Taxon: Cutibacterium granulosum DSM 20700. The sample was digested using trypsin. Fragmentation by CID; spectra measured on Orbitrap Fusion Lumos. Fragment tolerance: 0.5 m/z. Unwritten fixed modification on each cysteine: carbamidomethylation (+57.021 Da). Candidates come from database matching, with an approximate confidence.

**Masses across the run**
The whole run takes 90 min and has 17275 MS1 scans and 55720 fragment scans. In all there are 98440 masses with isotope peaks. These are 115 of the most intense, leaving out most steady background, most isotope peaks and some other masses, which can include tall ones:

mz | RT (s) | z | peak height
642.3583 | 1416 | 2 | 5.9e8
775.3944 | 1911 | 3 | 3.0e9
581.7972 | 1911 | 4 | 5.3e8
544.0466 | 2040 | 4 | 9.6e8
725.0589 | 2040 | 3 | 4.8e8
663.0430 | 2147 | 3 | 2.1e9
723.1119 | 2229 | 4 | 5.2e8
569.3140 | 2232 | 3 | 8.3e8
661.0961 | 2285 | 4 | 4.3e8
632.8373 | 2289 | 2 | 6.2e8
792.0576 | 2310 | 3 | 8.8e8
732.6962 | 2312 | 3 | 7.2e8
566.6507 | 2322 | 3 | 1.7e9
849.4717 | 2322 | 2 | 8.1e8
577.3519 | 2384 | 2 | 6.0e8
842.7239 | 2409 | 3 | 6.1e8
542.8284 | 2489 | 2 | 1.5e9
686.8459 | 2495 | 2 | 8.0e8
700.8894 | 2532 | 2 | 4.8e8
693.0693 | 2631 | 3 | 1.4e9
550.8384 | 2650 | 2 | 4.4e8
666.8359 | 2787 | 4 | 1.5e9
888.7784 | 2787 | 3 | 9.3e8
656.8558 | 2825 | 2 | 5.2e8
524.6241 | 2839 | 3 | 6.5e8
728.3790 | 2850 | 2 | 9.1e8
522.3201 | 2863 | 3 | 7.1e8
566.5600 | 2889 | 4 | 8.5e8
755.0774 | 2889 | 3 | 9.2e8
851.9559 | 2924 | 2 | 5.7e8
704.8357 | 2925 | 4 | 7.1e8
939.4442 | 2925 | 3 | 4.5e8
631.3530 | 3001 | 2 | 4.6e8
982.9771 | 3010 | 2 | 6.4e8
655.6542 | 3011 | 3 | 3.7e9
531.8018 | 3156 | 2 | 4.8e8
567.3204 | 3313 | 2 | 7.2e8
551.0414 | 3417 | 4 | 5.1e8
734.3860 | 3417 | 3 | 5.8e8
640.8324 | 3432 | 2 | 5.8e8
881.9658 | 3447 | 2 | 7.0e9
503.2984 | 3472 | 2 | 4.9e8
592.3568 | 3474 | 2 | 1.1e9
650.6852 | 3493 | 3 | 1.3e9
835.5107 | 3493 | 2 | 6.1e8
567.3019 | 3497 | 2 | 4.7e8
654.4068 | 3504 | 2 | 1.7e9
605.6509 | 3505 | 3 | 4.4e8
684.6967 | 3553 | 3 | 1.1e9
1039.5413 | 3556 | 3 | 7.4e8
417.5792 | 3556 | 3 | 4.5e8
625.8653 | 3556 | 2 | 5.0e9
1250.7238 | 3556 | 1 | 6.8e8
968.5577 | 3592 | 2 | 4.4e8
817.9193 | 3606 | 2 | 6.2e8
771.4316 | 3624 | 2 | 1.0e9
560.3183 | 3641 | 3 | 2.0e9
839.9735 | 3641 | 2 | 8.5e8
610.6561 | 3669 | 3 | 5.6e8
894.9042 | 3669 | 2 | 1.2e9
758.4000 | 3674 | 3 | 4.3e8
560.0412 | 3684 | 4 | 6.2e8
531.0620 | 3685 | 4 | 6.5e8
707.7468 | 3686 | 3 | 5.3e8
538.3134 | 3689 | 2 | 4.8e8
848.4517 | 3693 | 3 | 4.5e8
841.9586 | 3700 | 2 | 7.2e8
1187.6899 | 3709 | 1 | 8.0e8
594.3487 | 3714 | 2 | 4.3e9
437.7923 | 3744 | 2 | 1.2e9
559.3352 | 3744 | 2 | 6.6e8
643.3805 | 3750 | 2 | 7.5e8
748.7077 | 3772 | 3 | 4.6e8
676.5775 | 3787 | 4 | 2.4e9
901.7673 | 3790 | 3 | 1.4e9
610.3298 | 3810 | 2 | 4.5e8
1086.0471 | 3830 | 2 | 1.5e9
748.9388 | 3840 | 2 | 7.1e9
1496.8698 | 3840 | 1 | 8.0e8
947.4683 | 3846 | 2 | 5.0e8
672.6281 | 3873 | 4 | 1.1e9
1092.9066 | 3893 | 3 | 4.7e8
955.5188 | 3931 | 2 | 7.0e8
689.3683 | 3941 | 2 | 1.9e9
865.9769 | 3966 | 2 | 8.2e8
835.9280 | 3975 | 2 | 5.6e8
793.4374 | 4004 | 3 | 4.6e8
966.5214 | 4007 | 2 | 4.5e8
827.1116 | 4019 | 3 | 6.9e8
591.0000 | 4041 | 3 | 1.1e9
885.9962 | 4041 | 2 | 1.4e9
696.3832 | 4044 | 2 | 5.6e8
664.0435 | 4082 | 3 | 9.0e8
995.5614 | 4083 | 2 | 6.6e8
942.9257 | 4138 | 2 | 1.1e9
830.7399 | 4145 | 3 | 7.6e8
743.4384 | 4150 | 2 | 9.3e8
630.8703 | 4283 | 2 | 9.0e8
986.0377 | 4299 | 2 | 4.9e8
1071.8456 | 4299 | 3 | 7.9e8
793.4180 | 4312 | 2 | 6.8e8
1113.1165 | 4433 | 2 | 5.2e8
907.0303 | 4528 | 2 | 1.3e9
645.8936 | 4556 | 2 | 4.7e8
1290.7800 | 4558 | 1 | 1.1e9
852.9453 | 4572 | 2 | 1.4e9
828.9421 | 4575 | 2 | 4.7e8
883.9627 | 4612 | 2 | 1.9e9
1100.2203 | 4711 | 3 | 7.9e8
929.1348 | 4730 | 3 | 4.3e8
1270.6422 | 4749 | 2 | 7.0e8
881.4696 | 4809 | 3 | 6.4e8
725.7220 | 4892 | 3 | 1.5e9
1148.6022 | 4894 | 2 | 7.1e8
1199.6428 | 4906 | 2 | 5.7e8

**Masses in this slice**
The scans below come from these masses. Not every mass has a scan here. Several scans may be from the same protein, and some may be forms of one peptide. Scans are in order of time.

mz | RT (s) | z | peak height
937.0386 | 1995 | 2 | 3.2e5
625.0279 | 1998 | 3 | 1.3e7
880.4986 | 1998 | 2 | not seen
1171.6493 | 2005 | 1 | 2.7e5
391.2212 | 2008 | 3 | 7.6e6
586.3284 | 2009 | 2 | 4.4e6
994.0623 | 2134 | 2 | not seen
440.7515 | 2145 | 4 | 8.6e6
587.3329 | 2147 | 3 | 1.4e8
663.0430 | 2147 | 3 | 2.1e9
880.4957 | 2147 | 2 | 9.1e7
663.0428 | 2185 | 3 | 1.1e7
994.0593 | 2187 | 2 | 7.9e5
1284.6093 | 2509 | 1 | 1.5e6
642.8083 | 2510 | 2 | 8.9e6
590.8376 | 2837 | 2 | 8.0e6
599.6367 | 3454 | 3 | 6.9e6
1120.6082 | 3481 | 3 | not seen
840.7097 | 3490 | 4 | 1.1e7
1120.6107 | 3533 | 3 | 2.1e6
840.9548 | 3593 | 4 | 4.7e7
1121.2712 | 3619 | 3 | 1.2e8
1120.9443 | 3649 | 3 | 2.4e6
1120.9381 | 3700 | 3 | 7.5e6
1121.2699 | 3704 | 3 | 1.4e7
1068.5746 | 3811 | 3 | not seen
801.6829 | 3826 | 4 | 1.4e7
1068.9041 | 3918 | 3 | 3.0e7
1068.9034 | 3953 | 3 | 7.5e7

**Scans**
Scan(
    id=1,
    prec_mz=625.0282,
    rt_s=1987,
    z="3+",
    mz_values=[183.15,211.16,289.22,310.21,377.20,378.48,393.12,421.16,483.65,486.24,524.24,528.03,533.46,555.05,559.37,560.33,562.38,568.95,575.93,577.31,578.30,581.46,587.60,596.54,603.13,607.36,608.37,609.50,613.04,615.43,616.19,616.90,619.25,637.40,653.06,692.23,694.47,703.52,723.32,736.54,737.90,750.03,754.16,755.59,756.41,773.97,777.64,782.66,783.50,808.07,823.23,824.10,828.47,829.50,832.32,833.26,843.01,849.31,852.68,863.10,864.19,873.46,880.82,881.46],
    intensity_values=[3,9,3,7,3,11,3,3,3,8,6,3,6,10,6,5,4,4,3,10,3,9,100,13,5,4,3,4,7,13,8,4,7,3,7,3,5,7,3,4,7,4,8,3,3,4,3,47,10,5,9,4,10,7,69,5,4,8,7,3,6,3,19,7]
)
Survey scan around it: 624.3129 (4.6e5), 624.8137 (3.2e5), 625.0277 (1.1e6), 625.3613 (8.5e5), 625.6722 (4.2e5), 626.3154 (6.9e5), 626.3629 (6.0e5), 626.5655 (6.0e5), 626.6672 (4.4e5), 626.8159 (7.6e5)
Best hit: IPVGTTIHAVELRPGGGAK (prob. 99%)
From: Large ribosomal subunit protein uL2 (rplB, U1F6P6)
Peak assignments:
y8	755.59
y8++	378.48
y12++	596.54
y13++	653.06
y14++	703.52
y15++	754.16
y16++	782.66
y17++	832.32
y17+++	555.05
y18++	880.82
y18+++	587.60
b2	211.16
b3	310.21
b17++	828.47
y17-H2O++	823.23
a2	183.15

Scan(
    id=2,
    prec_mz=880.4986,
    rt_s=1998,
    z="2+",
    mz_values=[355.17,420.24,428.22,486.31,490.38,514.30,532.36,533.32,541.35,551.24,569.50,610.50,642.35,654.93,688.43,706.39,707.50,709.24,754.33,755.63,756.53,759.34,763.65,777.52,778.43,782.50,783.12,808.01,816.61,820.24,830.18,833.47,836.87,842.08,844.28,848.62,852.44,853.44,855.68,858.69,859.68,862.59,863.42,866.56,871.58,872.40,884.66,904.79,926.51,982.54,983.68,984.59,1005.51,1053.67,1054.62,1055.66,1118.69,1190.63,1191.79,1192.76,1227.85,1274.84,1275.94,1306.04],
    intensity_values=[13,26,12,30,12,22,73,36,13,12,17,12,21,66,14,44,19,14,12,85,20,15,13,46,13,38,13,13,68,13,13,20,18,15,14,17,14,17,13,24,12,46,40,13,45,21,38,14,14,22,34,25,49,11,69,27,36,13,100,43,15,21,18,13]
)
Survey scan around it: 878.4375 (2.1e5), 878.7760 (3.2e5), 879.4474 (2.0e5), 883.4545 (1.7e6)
Compared with scan 1, the neutral mass is about 113.08 Da lighter. The peaks in common include that scan's y8, y15++ and y16++.
Best hit: PVGTTIHAVELRPGGGAK (prob. 99%)
From: Large ribosomal subunit protein uL2 (rplB, U1F6P6)
Peak assignments:
y6	486.31
y7	642.35
y8	755.63
y9	884.66
y10	983.68
y11	1054.62
y12	1191.79
y15++	754.33
y16++	782.50
b4	355.17
b6	569.50
b7	706.39
b8	777.52
b10	1005.51
b11	1118.69
b12	1274.84
y9-H2O	866.56
b7-H2O	688.43
b8-H2O	759.34
b9-H2O	858.69
a5	428.22
a6	541.35
parent-H2O++	871.58
b7 M+1	707.50
y8 M+1	756.53
b8 M+1	778.43
b9-H2O M+1	859.68
y10 M+1	984.59
y11 M+1	1055.66
y12 M+1	1192.76
b12 M+1	1275.94

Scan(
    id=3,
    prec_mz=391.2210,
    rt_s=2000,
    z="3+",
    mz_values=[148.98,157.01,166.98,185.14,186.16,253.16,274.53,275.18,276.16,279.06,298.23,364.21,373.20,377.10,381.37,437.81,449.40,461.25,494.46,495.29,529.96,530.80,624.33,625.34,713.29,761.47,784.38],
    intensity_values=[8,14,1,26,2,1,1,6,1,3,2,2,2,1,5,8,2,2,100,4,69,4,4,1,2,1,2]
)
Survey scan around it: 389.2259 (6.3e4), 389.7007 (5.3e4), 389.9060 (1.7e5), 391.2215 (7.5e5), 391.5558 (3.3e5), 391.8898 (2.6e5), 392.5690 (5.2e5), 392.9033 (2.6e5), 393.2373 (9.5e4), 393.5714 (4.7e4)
Best hit: IALLHYADGAK (prob. 99%)
From: Large ribosomal subunit protein uL2 (rplB, U1F6P6)
Peak assignments:
y3	275.18
y5	461.25
y6	624.33
y7++	381.37
y8++	437.81
y9++	494.46
y10++	529.96
b2	185.14
b3	298.23
b8++	449.40
a2	157.01
y6 M+1	625.34

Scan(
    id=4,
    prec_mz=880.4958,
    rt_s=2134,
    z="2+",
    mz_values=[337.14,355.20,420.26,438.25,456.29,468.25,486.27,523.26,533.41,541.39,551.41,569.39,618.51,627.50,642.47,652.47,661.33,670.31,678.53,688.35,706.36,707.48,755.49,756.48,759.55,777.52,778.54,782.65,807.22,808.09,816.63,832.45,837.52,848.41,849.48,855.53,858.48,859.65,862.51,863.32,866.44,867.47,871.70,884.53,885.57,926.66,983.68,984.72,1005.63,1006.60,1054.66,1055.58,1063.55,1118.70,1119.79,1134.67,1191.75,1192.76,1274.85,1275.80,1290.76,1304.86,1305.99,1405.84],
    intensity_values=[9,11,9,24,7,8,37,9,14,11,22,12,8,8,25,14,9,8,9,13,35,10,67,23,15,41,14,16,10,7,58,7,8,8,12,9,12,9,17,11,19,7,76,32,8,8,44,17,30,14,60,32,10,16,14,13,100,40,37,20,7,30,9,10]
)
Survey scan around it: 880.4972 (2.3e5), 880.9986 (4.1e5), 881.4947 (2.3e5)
The same precursor as scan 2, but 2 min later. Recurring here: that scan's y6, y7, y8, y9, y10, y11, y12 and y16++.
Best hit: PVGTTIHAVELRPGGGAK (prob. 99%)
From: Large ribosomal subunit protein uL2 (rplB, U1F6P6)
Peak assignments:
y6	486.27
y7	642.47
y8	755.49
y9	884.53
y10	983.68
y11	1054.66
y12	1191.75
y13	1304.86
y14	1405.84
y16++	782.65
y17++	832.45
b4	355.20
b5	456.29
b6	569.39
b7	706.36
b8	777.52
b10	1005.63
b11	1118.70
b12	1274.85
y6-H2O	468.25
b5-H2O	438.25
b6-H2O	551.41
b8-H2O	759.55
b9-H2O	858.48
a6	541.39
a7	678.53
parent-H2O++	871.70
b7 M+1	707.48
y8 M+1	756.48
b8 M+1	778.54
y9 M+1	885.57
y10 M+1	984.72
b10 M+1	1006.60
y11 M+1	1055.58
b11 M+1	1119.79
y12 M+1	1192.76
b12 M+1	1275.80
y13 M+1	1305.99

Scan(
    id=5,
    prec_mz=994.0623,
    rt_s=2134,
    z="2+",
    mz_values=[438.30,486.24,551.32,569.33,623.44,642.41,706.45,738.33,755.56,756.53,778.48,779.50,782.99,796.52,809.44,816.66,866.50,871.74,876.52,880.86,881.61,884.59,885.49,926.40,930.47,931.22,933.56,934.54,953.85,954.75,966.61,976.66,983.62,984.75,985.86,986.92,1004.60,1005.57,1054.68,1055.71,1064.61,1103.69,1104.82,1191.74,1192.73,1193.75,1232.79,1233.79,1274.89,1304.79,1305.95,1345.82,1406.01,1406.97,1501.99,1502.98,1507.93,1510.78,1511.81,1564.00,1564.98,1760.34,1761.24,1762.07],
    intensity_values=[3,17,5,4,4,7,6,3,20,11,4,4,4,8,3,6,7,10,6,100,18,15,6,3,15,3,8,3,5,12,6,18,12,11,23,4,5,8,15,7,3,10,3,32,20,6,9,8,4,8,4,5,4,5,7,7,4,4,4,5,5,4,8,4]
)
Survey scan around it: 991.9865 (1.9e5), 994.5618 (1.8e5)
Relative to scan 2, the neutral mass is about 227.13 Da heavier. The peaks in common include scan 2's y6, y7, y8, y9, y10, y11 and y12. Moved by the same mass: scan 2's b6 to 796.52 (b8 here), b7 to 933.56 (b9 here), b8 to 1004.60 (b10 here), b10 to 1232.79 (b12 here), b11 to 1345.82 (b13 here).
Best hit: NIPVGTTIHAVELRPGGGAK (prob. 99%)
From: Large ribosomal subunit protein uL2 (rplB, U1F6P6)
Peak assignments:
y6	486.24
y7	642.41
y8	755.56
y9	884.59
y10	983.62
y11	1054.68
y12	1191.74
y13	1304.79
y16	1564.00
y18++	880.86
b8	796.52
b9	933.56
b10	1004.60
b11	1103.69
b12	1232.79
b13	1345.82
b14	1501.99
y9-H2O	866.50
y10-NH3	966.61
y18-H2O++	871.74
b8-H2O	778.48
b8-NH3	779.50
a10	976.66
y8 M+1	756.53
y9 M+1	885.49
b9 M+1	934.54
y11 M+1	1055.71
b11 M+1	1104.82
y12 M+1	1192.73
b12 M+1	1233.79
y13 M+1	1305.95
b14 M+1	1502.98
y16 M+1	1564.98

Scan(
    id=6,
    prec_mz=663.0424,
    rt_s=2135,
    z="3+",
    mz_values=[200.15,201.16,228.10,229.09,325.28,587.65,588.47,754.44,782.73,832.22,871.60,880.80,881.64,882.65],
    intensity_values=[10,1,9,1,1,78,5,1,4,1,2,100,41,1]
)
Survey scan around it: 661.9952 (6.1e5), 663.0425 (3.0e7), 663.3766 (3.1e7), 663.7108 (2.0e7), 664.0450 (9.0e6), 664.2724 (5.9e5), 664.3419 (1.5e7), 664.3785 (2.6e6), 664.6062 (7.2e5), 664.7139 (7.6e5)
Against scan 1, this peptide measures about 114.04 Da heavier. Recurring here: scan 1's y16++, y18++ and y18+++. Shifted by that mass: scan 1's b2 to 325.28 (b3 here).
Best hit: NIPVGTTIHAVELRPGGGAK (prob. 60%); else none of these (prob. 40%)
From: Large ribosomal subunit protein uL2 (rplB, U1F6P6), if the peptide is right
Peak assignments:
y16++	782.73
y18++	880.80
y18+++	587.65
b2	228.10
b3	325.28
a2 or y2-H2O	200.15

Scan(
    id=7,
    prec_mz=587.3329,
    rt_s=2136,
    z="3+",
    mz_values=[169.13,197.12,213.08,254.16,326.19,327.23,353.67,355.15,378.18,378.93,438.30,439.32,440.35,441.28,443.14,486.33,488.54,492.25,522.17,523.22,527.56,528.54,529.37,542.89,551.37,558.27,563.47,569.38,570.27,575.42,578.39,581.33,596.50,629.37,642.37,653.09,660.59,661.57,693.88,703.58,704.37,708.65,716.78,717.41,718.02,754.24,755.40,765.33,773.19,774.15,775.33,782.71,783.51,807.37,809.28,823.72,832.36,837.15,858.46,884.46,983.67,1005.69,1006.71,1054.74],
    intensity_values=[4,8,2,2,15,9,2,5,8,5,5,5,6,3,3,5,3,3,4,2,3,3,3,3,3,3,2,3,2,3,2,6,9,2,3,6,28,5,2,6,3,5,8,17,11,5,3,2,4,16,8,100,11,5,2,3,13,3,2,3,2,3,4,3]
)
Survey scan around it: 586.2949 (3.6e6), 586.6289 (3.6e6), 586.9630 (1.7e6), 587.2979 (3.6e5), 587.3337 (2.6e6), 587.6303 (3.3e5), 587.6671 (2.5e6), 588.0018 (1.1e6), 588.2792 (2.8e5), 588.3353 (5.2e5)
The same neutral mass as scan 4, in a different charge state and at about the same time. Shared peaks include that scan's b6, y6, y7, y9, y10, y11, y16++ and y17++.
Best hit: PVGTTIHAVELRPGGGAK (prob. 99%)
From: Large ribosomal subunit protein uL2 (rplB, U1F6P6)
Peak assignments:
y6	486.33
y7	642.37
y9	884.46
y10	983.67
y10++	492.25
y11	1054.74
y12++	596.50
y13++	653.09
y14++	703.58
y16++	782.71
y17++	832.36
b2	197.12
b3	254.16
b4	355.15
b6	569.38
a2	169.13

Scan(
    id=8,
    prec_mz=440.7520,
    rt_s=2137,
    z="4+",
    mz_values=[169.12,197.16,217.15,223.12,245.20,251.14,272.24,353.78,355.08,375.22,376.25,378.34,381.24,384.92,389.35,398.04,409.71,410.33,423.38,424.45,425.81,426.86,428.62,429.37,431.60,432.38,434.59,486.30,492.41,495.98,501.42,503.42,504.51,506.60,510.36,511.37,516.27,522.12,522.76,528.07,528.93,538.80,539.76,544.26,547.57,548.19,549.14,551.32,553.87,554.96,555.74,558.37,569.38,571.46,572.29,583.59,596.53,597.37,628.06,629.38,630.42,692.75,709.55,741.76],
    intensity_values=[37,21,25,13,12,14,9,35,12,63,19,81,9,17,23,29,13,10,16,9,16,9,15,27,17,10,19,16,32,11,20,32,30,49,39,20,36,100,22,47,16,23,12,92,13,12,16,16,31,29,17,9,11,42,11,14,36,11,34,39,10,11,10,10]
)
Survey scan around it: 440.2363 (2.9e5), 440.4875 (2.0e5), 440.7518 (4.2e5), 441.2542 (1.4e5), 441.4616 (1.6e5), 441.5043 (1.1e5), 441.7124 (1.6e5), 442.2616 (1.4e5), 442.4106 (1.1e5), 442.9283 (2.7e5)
The same neutral mass as scan 4, in a different charge state and at about the same time. Shared peaks include that scan's b4, b6 and y6.
Best hit: PVGTTIHAVELRPGGGAK (prob. 99%)
From: Large ribosomal subunit protein uL2 (rplB, U1F6P6)
Peak assignments:
y6	486.30
y8++	378.34
y10++	492.41
y11++	528.07
y12++	596.53
y16+++	522.12
b2	197.16
b4	355.08
b6	569.38
b7++	353.78
b10++	503.42
a2	169.12
y5 or b8++	389.35

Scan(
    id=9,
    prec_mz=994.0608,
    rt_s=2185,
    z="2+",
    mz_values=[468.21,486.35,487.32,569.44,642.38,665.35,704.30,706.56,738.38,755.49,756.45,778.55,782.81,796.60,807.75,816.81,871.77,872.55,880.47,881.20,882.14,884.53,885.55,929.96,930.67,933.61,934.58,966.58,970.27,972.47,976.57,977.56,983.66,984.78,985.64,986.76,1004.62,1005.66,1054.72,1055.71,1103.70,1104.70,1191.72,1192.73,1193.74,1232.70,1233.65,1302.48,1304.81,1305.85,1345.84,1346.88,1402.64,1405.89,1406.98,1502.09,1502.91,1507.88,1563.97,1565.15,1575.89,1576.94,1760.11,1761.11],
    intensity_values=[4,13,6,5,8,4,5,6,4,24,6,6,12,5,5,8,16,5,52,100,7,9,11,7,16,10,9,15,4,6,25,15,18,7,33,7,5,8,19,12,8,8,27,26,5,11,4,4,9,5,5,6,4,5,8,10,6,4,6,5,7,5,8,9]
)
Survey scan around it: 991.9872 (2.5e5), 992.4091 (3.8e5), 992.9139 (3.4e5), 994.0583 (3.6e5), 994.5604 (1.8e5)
The same precursor as scan 5. Shared peaks include that scan's y8, y9, y10, y11, y12, y13, y16 and y18++.
Best hit: NIPVGTTIHAVELRPGGGAK (prob. 99%)
From: Large ribosomal subunit protein uL2 (rplB, U1F6P6)
Peak assignments:
y6	486.35
y7	642.38
y8	755.49
y9	884.53
y10	983.66
y11	1054.72
y12	1191.72
y13	1304.81
y14	1405.89
y16	1563.97
y16++	782.81
y18	1760.11
y18++	880.47
b8	796.60
b9	933.61
b10	1004.62
b11	1103.70
b12	1232.70
b13	1345.84
b18++	885.55
y10-NH3	966.58
y18-H2O++	871.77
b7-H2O	665.35
b8-H2O	778.55
y8 M+1	756.45
y10 M+1	984.78
y11 M+1	1055.71
y12 M+1	1192.73
b12 M+1	1233.65
y13 M+1	1305.85
y16 M+1	1565.15
y18 M+1	1761.11

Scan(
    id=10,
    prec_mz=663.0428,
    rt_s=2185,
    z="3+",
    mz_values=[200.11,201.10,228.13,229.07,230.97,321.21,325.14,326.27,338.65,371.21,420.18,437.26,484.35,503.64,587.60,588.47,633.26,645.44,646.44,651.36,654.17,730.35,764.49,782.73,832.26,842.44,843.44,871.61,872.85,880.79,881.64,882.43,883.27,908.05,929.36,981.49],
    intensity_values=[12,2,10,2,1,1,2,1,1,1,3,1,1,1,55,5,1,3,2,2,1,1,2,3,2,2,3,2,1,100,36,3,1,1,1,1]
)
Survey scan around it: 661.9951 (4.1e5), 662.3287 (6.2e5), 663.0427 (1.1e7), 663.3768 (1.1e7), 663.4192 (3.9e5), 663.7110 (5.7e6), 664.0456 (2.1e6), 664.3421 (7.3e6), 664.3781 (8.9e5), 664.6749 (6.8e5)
Compared with scan 1, this peptide measures about 114.04 Da heavier. Shared peaks include that scan's y16++, y18++ and y18+++.
Best hit: NIPVGTTIHAVELRPGGGAK (prob. 60%); else none of these (prob. 40%)
From: Large ribosomal subunit protein uL2 (rplB, U1F6P6), if the peptide is right
Peak assignments:
y16++	782.73
y18++	880.79
y18+++	587.60
b2	228.13
a2 or y2-H2O	200.11

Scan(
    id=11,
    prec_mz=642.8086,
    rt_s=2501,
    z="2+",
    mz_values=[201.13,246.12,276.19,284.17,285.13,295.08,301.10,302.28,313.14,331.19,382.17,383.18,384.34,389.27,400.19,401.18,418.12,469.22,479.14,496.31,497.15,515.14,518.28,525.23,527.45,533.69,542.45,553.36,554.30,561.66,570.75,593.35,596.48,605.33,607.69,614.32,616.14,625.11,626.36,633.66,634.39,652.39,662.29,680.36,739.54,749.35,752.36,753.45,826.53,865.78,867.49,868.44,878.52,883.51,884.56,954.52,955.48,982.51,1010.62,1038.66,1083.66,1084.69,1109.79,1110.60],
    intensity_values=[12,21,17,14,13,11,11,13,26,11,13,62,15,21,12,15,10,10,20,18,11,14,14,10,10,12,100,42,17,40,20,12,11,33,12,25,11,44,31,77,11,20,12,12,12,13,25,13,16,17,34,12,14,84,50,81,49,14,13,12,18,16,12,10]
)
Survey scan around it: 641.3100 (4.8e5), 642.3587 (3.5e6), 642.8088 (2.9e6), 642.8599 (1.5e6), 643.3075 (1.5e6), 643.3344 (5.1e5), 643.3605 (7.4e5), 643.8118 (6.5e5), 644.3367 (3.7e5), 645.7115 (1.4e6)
Best hit: GSSVSDFSELTR (prob. 99%)
From: Large ribosomal subunit protein uL2 (rplB, U1F6P6)
Peak assignments:
y2	276.19
y3	389.27
y4	518.28
y5	605.33
y6	752.36
y7	867.49
y8	954.52
y9++	527.45
y10++	570.75
y11++	614.32
b4	331.19
b5	418.12
b7	680.36
b4-H2O	313.14
b5-H2O	400.19
b6-H2O	515.14
b7-H2O	662.29
b8-H2O	749.35
parent-H2O++	633.66
y6 M+1	753.45
y7 M+1	868.44
y8 M+1	955.48

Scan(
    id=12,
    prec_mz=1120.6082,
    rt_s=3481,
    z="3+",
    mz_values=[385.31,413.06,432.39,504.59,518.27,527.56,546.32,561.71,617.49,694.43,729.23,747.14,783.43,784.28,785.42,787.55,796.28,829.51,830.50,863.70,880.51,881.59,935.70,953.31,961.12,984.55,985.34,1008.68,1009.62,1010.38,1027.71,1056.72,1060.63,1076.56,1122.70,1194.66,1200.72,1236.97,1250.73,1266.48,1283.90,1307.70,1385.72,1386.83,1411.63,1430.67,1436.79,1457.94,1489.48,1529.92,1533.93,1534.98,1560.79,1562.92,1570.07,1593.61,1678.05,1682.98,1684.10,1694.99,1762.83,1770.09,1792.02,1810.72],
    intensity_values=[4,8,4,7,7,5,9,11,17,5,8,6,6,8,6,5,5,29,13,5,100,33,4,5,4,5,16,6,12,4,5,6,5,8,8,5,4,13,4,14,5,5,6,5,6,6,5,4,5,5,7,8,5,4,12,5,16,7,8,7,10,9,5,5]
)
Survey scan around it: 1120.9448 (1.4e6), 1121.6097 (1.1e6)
Best hit: RYIIAPDGVSQGQAILSGPEADIKPGNNLPLR (prob. 99%)
From: Large ribosomal subunit protein uL2 (rplB, U1F6P6)
Peak assignments:
y3	385.31
y7	783.43
y8	880.51
y9	1008.68
y10++	561.71
y11	1236.97
y12	1307.70
y13	1436.79
y14	1533.93
y16	1678.05
y25++	1266.48
b4	546.32
b5	617.49
b7	829.51
b9	985.34
b11	1200.72
b13	1385.72
b14++	729.23
b15	1570.07
b16	1682.98
b17	1770.09
b7 M+1	830.50
y8 M+1	881.59
b13 M+1	1386.83
b16 M+1	1684.10

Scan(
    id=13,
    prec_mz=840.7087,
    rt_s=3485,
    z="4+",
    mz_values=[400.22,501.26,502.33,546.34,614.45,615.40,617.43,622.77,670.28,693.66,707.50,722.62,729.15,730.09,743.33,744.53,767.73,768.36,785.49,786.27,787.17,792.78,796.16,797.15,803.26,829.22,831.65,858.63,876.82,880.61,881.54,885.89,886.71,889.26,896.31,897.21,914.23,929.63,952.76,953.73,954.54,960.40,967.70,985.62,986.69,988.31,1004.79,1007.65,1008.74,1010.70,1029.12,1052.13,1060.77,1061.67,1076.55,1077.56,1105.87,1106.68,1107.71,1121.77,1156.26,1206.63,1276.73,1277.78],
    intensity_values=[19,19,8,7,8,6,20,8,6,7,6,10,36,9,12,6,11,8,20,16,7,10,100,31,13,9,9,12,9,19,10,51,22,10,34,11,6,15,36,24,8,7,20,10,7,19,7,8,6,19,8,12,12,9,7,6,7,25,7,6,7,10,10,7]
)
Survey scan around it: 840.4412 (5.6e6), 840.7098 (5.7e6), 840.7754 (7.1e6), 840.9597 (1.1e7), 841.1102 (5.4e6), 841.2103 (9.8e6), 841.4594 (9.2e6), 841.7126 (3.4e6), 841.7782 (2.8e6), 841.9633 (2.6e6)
Same neutral mass as scan 12, in a different charge state and at about the same time. The peaks in common include that scan's b4, b5, b9, b14++ and y8.
Best hit: RYIIAPDGVSQGQAILSGPEADIKPGNNLPLR (prob. 90%)
From: Large ribosomal subunit protein uL2 (rplB, U1F6P6)
Peak assignments:
y8	880.61
y10	1121.77
y14++	767.73
y15++	796.16
y17++	896.31
y18++	952.76
y19++	988.31
y20++	1052.13
y23+++	792.78
b4	546.34
b5	617.43
b9	985.62
b13++	693.66
b14++	729.15
b15++	785.49
b17++	885.89
b18++	914.23
b9-H2O	967.70
y8 M+1	881.54
b9 M+1	986.69

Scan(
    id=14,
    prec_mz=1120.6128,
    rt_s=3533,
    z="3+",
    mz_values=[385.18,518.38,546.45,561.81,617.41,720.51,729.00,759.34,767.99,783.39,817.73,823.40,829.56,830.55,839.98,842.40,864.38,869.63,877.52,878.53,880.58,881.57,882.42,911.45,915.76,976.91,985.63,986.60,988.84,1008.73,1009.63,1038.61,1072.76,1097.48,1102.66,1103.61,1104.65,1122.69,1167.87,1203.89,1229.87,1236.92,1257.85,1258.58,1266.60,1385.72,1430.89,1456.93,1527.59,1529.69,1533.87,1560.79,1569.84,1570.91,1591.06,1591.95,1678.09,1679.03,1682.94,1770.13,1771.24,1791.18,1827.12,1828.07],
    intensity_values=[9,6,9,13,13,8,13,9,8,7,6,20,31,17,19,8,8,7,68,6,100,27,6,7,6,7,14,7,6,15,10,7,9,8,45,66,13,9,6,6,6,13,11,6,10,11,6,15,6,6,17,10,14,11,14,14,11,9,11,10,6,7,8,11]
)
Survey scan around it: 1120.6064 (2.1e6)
The same neutral mass as scan 13, in a different charge state. Shared peaks include that scan's b4, b5, b9, b14++ and y8.
Best hit: RYIIAPDGVSQGQAILSGPEADIKPGNNLPLR (prob. 99%)
From: Large ribosomal subunit protein uL2 (rplB, U1F6P6)
Peak assignments:
y3	385.18
y7	783.39
y8	880.58
y9	1008.73
y11	1236.92
y14	1533.87
y15	1591.06
y16	1678.09
y17	1791.18
y25++	1266.60
y29+++	976.91
b4	546.45
b5	617.41
b7	829.56
b9	985.63
b10	1072.76
b13	1385.72
b14	1456.93
b14++	729.00
b15	1569.84
b16	1682.94
b16++	842.40
b17	1770.13
b18	1827.12
y10-H2O	1103.61
b8-NH3	869.63
b23-H2O++	1167.87
a4	518.38
b7 M+1	830.55
y8 M+1	881.57
b9 M+1	986.60
y9 M+1	1009.63
y10-H2O M+1	1104.65
b15 M+1	1570.91
y15 M+1	1591.95
y16 M+1	1679.03
b17 M+1	1771.24
b18 M+1	1828.07

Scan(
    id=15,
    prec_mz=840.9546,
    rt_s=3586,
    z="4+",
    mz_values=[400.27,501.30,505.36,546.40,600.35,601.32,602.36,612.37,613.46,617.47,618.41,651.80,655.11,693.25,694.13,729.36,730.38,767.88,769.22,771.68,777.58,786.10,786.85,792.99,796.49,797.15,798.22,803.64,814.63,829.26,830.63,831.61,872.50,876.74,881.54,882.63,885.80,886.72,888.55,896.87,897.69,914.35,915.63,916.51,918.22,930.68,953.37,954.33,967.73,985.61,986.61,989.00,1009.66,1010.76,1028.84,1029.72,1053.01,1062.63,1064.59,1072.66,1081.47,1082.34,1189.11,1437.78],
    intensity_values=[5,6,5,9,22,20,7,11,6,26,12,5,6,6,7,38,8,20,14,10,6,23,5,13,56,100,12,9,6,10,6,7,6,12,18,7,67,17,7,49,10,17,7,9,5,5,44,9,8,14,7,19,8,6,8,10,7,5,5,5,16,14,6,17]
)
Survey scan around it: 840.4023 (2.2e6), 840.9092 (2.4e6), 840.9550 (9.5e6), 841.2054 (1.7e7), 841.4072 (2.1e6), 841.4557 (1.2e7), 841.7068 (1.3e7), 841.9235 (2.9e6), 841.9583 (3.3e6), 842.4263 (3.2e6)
Relative to scan 14, this peptide measures about 0.97 Da heavier. The peaks in common include that scan's b4, b5, b9, b10 and b14++.
Best hit: RYIIAPDGVSQGQAILSGPEADIKPGN(deam)NLPLR (prob. 55%); else RYIIAPDGVSQGQAILSGPEADIKPGNN(deam)LPLR (prob. 35%)
The fragments leave the site open.
From: Large ribosomal subunit protein uL2 (rplB, U1F6P6)
Peak assignments for the first candidate:
y5	612.37
y8	881.54
y9	1009.66
y9++	505.36
y12++	655.11
y13	1437.78
y14++	767.88
y15++	796.49
y17++	896.87
y18++	953.37
y19++	989.00
y21++	1081.47
y23+++	792.99
b4	546.40
b5	617.47
b9	985.61
b10	1072.66
b14++	729.36
b17++	885.80
b18++	914.35
b21++	1062.63
b5-NH3	600.35
b17-H2O++	876.74
b5 M+1	618.41
y8 M+1	882.63
b9 M+1	986.61
y9 M+1	1010.76

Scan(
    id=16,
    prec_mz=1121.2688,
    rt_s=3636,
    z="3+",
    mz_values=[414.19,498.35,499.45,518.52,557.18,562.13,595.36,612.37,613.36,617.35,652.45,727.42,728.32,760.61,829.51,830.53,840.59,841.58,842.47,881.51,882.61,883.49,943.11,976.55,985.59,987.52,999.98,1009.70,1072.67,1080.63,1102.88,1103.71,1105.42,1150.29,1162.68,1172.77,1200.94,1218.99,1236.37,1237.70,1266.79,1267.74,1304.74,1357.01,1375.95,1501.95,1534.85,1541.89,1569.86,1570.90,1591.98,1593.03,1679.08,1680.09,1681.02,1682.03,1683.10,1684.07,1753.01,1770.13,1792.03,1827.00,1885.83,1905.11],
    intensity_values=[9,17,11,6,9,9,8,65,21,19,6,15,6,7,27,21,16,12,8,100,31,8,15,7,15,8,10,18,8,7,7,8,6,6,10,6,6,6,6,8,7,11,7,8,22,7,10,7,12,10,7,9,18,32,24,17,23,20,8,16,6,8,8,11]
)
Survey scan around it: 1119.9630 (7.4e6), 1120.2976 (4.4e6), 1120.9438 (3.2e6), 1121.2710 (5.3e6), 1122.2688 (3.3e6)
Best hit: RYIIAPDGVSQGQAILSGPEADIKPGN(deam)NLPLR isolated at M+1 (prob. 80%); else none of these (prob. 20%)
From: Large ribosomal subunit protein uL2 (rplB, U1F6P6), if the peptide is right
Peak assignments:
y4	498.35
y5	612.37
y6	727.42
y8	881.51
y9	1009.70
y10++	562.13
y11	1237.70
y14	1534.85
y15	1591.98
y17	1792.03
y18	1905.11
y25++	1266.79
b5	617.35
b7	829.51
b9	985.59
b10	1072.67
b15	1569.86
b16	1683.10
b17	1770.13
b18	1827.00
y5-NH3	595.36
b17-NH3	1753.01
a11	1172.77
a15	1541.89
y5 M+1	613.36
y6 M+1	728.32
y8 M+1	882.61
b15 M+1	1570.90
b16 M+1	1684.07

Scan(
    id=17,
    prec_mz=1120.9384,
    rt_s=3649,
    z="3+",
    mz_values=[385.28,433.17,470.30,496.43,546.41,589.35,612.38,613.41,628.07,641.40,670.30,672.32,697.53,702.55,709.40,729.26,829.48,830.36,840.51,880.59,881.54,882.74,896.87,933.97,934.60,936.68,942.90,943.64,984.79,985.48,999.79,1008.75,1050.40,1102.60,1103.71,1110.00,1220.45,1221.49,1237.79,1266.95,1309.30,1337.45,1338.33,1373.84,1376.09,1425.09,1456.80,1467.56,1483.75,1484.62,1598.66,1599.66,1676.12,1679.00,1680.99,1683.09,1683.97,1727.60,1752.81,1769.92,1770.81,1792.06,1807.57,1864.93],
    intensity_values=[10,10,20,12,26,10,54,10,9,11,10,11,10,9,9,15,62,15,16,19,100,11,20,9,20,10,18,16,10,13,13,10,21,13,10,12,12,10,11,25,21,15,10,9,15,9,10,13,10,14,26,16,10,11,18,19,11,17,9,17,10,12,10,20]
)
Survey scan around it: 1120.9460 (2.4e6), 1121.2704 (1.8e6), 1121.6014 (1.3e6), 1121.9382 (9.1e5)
Against scan 14, the neutral mass is about 0.98 Da heavier. Shared peaks include that scan's b4, b7, b9, b14, b16, b17, y3 and y25++.
Best hit: RYIIAPDGVSQGQAILSGPEADIKPGN(deam)NLPLR (prob. 50%); else RYIIAPDGVSQGQAILSGPEADIKPGNN(deam)LPLR (prob. 30%); else none of these (prob. 20%)
The fragments leave the site open.
From: Large ribosomal subunit protein uL2 (rplB, U1F6P6)
Peak assignments for the first candidate:
y3	385.28
y5	612.38
y8	881.54
y11	1237.79
y16	1679.00
y17	1792.06
y17++	896.87
y25++	1266.95
b3	433.17
b4	546.41
b7	829.48
b9	985.48
b14	1456.80
b16	1683.09
b17	1769.92
y6-H2O	709.40
b6-NH3	697.53
y5 M+1	613.41
b7 M+1	830.36
b16 M+1	1683.97
b17 M+1	1770.81

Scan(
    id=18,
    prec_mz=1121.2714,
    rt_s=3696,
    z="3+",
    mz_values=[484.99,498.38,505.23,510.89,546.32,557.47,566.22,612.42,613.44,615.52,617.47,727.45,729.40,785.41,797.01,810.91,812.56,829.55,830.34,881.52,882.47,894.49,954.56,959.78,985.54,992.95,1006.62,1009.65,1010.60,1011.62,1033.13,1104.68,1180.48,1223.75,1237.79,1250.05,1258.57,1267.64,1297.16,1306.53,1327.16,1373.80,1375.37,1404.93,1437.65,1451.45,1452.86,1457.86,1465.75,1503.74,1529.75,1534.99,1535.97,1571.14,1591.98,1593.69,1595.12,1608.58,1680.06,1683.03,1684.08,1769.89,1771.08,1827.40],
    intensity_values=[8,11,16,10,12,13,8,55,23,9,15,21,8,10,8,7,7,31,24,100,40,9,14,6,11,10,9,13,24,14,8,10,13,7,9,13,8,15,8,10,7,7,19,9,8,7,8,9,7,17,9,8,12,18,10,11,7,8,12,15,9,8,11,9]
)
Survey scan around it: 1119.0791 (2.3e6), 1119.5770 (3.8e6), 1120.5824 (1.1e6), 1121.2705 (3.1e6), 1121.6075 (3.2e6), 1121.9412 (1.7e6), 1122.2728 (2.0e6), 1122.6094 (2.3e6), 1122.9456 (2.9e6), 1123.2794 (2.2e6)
Best hit: RYIIAPDGVSQGQAILSGPEADIKPGN(deam)NLPLR isolated at M+1 (prob. 80%); else none of these (prob. 20%)
From: Large ribosomal subunit protein uL2 (rplB, U1F6P6), if the peptide is right
Peak assignments:
y4	498.38
y5	612.42
y6	727.45
y8	881.52
y9	1009.65
y11	1237.79
y14	1534.99
y15	1591.98
b4	546.32
b5	617.47
b7	829.55
b9	985.54
b15++	785.41
b16	1683.03
b17	1769.89
b27++	1375.37
b29+++	992.95
y10-H2O	1104.68
b7-NH3	812.56
y5 M+1	613.44
y8 M+1	882.47
b16 M+1	1684.08
b17 M+1	1771.08

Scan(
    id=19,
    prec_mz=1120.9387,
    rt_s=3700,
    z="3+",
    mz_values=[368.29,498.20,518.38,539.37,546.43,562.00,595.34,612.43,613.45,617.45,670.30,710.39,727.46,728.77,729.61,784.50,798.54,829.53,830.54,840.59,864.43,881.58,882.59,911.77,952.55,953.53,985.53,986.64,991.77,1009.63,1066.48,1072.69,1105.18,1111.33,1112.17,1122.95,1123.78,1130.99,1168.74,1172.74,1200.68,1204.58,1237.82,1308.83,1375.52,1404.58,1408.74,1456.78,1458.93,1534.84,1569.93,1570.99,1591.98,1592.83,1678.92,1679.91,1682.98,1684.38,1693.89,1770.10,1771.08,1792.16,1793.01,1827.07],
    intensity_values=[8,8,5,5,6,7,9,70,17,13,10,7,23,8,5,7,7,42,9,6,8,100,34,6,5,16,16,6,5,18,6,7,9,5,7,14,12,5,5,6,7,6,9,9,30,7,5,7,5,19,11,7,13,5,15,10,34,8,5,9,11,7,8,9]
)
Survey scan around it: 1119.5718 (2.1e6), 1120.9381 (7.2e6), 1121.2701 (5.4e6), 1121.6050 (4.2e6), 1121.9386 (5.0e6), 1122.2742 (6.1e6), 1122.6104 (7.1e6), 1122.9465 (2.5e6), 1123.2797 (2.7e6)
Compared with scan 14, the neutral mass is about 0.98 Da heavier. Shared peaks include that scan's b9, b10, b14, b14++, b15, b16, b17 and b18.
Best hit: RYIIAPDGVSQGQAILSGPEADIKPGN(deam)NLPLR (prob. 80%); else RYIIAPDGVSQGQAILSGPEADIKPGNN(deam)LPLR (prob. 15%)
The fragments leave the site open.
From: Large ribosomal subunit protein uL2 (rplB, U1F6P6)
Peak assignments for the first candidate:
y5	612.43
y6	727.46
y7	784.50
y8	881.58
y9	1009.63
y10++	562.00
y11	1237.82
y12	1308.83
y14	1534.84
y15	1591.98
y16	1678.92
y17	1792.16
b4	546.43
b5	617.45
b7	829.53
b9	985.53
b10	1072.69
b11	1200.68
b14	1456.78
b14++	728.77
b15	1569.93
b16	1682.98
b17	1770.10
b18	1827.07
b27++	1375.52
y3-NH3	368.29
y5-NH3	595.34
y8-NH3	864.43
b22-H2O++	1111.33
a4	518.38
a11	1172.74
y5 M+1	613.45
b7 M+1	830.54
y8 M+1	882.59
b9 M+1	986.64
b15 M+1	1570.99
y15 M+1	1592.83
y16 M+1	1679.91
b17 M+1	1771.08
y17 M+1	1793.01

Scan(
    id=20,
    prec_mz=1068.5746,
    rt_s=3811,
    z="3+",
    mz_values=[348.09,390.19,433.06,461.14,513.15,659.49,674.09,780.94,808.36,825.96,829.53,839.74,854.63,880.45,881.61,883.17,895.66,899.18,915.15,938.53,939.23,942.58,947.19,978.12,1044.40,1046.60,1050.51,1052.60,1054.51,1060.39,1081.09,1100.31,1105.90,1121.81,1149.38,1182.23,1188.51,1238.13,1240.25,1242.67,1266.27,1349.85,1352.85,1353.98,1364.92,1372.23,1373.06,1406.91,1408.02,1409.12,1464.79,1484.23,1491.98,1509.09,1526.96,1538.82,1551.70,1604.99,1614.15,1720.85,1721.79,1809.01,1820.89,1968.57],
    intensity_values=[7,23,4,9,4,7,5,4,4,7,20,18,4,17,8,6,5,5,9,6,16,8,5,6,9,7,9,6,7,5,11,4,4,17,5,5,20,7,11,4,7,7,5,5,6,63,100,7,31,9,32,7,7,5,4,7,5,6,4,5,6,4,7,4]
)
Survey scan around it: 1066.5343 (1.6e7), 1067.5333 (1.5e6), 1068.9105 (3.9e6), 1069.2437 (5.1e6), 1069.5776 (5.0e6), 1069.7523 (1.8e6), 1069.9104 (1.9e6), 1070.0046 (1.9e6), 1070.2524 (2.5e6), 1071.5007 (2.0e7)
Relative to scan 12, the neutral mass is about 156.10 Da lighter. Recurring here: that scan's y8 and y25++. Shifted by that mass: scan 12's b4 to 390.19 (b3 here), b5 to 461.14 (b4 here), b9 to 829.53 (b8 here), b11 to 1044.40 (b10 here), b16 to 1526.96 (b15 here).
Best hit: YIIAPDGVSQGQAILSGPEADIKPGNNLPLR (prob. 90%)
From: Large ribosomal subunit protein uL2 (rplB, U1F6P6)
Peak assignments:
y8	880.45
y10	1121.81
y16++	839.74
y21++	1081.09
y23++	1188.51
y25++	1266.27
y27++	1372.23
y27+++	915.15
y28++	1408.02
y28+++	939.23
b3	390.19
b4	461.14
b8	829.53
b10	1044.40
b15	1526.96
b27++	1353.98
y8 M+1	881.61

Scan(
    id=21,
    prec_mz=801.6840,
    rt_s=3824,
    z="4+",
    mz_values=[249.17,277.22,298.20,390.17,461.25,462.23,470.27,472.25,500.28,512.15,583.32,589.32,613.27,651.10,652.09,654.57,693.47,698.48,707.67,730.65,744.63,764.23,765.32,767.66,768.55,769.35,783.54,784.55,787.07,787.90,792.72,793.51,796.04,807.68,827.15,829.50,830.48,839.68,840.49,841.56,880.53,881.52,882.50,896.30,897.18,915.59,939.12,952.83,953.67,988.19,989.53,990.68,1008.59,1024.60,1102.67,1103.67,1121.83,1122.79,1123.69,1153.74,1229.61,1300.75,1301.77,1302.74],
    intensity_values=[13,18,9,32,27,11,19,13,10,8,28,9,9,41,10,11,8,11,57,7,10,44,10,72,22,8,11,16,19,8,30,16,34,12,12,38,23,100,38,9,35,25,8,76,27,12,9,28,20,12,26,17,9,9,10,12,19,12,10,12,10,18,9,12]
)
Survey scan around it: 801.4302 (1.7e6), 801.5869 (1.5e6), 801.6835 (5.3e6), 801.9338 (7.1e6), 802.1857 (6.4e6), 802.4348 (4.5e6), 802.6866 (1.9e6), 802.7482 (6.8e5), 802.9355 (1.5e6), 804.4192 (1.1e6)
Same neutral mass as scan 20, at another charge and at about the same time. The peaks in common include scan 20's b3, b4, b8, y8, y10, y16++ and y28+++.
Best hit: YIIAPDGVSQGQAILSGPEADIKPGNNLPLR (prob. 99%)
From: Large ribosomal subunit protein uL2 (rplB, U1F6P6)
Peak assignments:
y7	783.54
y8	880.53
y9	1008.59
y10	1121.83
y12++	654.57
y14++	767.66
y15++	796.04
y16++	839.68
y17++	896.30
y18++	952.83
y19++	988.19
y23+++	792.72
y28+++	939.12
b2	277.22
b3	390.17
b4	461.25
b7	730.65
b8	829.50
b12	1229.61
b13	1300.75
b13++	651.10
b15++	764.23
b16++	807.68
y10-H2O	1103.67
b17-H2O++	827.15
b23-H2O++	1153.74
a2	249.17
b4 M+1	462.23
b8 M+1	830.48
y8 M+1	881.52
y10 M+1	1122.79
b13 M+1	1301.77

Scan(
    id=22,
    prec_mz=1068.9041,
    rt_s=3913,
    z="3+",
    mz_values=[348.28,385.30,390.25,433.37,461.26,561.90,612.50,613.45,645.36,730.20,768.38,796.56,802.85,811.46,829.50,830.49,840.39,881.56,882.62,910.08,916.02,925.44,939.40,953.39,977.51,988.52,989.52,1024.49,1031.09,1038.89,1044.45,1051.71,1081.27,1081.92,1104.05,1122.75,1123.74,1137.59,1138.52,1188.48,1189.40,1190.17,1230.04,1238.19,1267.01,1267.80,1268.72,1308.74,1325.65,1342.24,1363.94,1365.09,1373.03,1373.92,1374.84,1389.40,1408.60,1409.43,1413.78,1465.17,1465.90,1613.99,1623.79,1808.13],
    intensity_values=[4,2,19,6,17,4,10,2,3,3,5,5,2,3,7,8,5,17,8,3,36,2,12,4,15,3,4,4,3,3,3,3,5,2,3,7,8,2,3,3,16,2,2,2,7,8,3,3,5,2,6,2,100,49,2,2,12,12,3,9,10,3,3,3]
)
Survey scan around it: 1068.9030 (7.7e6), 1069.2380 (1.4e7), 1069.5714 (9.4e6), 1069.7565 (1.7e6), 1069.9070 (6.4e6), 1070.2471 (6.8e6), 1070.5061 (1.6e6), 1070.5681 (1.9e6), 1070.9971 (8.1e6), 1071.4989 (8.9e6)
Best hit: YIIAPDGVSQGQAILSGPEADIKPGNN(deam)LPLR (prob. 50%); else YIIAPDGVSQGQAILSGPEADIKPGN(deam)NLPLR (prob. 45%)
The fragments leave the site open.
From: Large ribosomal subunit protein uL2 (rplB, U1F6P6)
Peak assignments for the first candidate:
y3	385.30
y8	881.56
y10	1122.75
y10++	561.90
y12	1308.74
y15++	796.56
y19++	988.52
y21++	1081.27
y24++	1238.19
y27++	1373.03
y28++	1408.60
y28+++	939.40
y29++	1465.17
b3	390.25
b4	461.26
b8	829.50
b14	1413.78
b16	1613.99
b8-H2O	811.46
a6	645.36
y8 M+1	882.62

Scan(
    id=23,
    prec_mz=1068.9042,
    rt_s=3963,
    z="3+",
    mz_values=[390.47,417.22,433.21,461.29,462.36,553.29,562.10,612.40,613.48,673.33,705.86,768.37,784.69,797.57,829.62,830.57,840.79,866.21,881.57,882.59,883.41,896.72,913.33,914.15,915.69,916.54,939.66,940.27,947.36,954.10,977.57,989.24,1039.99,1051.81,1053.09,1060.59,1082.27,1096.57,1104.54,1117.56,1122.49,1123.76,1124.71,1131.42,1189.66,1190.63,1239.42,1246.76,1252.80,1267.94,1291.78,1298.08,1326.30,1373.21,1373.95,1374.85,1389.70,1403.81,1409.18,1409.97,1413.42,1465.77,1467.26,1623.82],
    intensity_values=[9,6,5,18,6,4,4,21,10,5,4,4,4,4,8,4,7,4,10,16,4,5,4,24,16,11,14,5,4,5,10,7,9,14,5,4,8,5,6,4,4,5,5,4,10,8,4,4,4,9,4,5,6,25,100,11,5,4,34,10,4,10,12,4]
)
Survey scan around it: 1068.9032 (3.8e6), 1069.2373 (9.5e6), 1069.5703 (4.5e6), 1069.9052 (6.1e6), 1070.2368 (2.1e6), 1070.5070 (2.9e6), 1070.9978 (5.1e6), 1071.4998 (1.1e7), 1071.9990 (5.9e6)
Relative to scan 21, this peptide measures about 0.98 Da heavier. Recurring here: that scan's b3, b4, b8 and y17++.
Best hit: YIIAPDGVSQGQAILSGPEADIKPGN(deam)NLPLR (prob. 50%); else YIIAPDGVSQGQAILSGPEADIKPGNN(deam)LPLR (prob. 30%); else none of these (prob. 20%)
The fragments leave the site open.
From: Large ribosomal subunit protein uL2 (rplB, U1F6P6)
Peak assignments for the first candidate:
y5	612.40
y7	784.69
y8	881.57
y10++	562.10
y17++	896.72
y27++	1373.21
y27+++	915.69
b3	390.47
b4	461.29
b6	673.33
b8	829.62
y12-NH3	1291.78
b4 M+1	462.36
y5 M+1	613.48
b8 M+1	830.57

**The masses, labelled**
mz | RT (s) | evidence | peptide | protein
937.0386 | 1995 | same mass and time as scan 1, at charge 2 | IPVGTTIHAVELRPGGGAK | rplB
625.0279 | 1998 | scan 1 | IPVGTTIHAVELRPGGGAK | rplB
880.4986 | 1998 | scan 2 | PVGTTIHAVELRPGGGAK | rplB
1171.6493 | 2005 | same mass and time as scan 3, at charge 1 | IALLHYADGAK | rplB
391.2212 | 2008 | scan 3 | IALLHYADGAK | rplB
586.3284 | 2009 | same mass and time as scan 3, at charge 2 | IALLHYADGAK | rplB
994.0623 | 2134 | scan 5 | NIPVGTTIHAVELRPGGGAK | rplB
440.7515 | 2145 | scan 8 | PVGTTIHAVELRPGGGAK | rplB
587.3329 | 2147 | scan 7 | PVGTTIHAVELRPGGGAK | rplB
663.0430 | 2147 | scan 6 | NIPVGTTIHAVELRPGGGAK (uncertain) | rplB, if the peptide is right
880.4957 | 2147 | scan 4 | PVGTTIHAVELRPGGGAK | rplB
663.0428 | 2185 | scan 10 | NIPVGTTIHAVELRPGGGAK (uncertain) | rplB, if the peptide is right
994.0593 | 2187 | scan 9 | NIPVGTTIHAVELRPGGGAK | rplB
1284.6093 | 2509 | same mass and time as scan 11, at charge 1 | GSSVSDFSELTR | rplB
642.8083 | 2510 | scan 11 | GSSVSDFSELTR | rplB
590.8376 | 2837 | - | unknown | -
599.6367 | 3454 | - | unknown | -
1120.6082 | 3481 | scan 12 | RYIIAPDGVSQGQAILSGPEADIKPGNNLPLR | rplB
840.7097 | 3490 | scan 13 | RYIIAPDGVSQGQAILSGPEADIKPGNNLPLR | rplB
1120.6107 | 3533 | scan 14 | RYIIAPDGVSQGQAILSGPEADIKPGNNLPLR | rplB
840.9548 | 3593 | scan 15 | RYIIAPDGVSQGQAILSGPEADIKPGN(deam)NLPLR (site uncertain) | rplB
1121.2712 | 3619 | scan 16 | RYIIAPDGVSQGQAILSGPEADIKPGN(deam)NLPLR isolated at M+1 (uncertain) | rplB, if the peptide is right
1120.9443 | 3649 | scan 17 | RYIIAPDGVSQGQAILSGPEADIKPGN(deam)NLPLR (site uncertain) | rplB
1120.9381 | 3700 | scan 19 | RYIIAPDGVSQGQAILSGPEADIKPGN(deam)NLPLR (site uncertain) | rplB
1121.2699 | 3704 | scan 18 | RYIIAPDGVSQGQAILSGPEADIKPGN(deam)NLPLR isolated at M+1 (uncertain) | rplB, if the peptide is right
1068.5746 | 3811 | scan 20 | YIIAPDGVSQGQAILSGPEADIKPGNNLPLR | rplB
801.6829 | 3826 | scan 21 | YIIAPDGVSQGQAILSGPEADIKPGNNLPLR | rplB
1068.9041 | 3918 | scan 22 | YIIAPDGVSQGQAILSGPEADIKPGNN(deam)LPLR (site uncertain) | rplB
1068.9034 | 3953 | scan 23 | YIIAPDGVSQGQAILSGPEADIKPGN(deam)NLPLR (site uncertain) | rplB

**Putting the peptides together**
- Scans 1, 2, 3, 4, 5, 7, 8, 9, 11, 12, 13, 14, 15, 17, 19, 20, 21, 22 and 23: 7 peptides of Large ribosomal subunit protein uL2 (rplB, U1F6P6). These scans cover residues 15-26 and 92-154 of its 278 residues. Scans 6, 10, 16 and 18 may belong here too.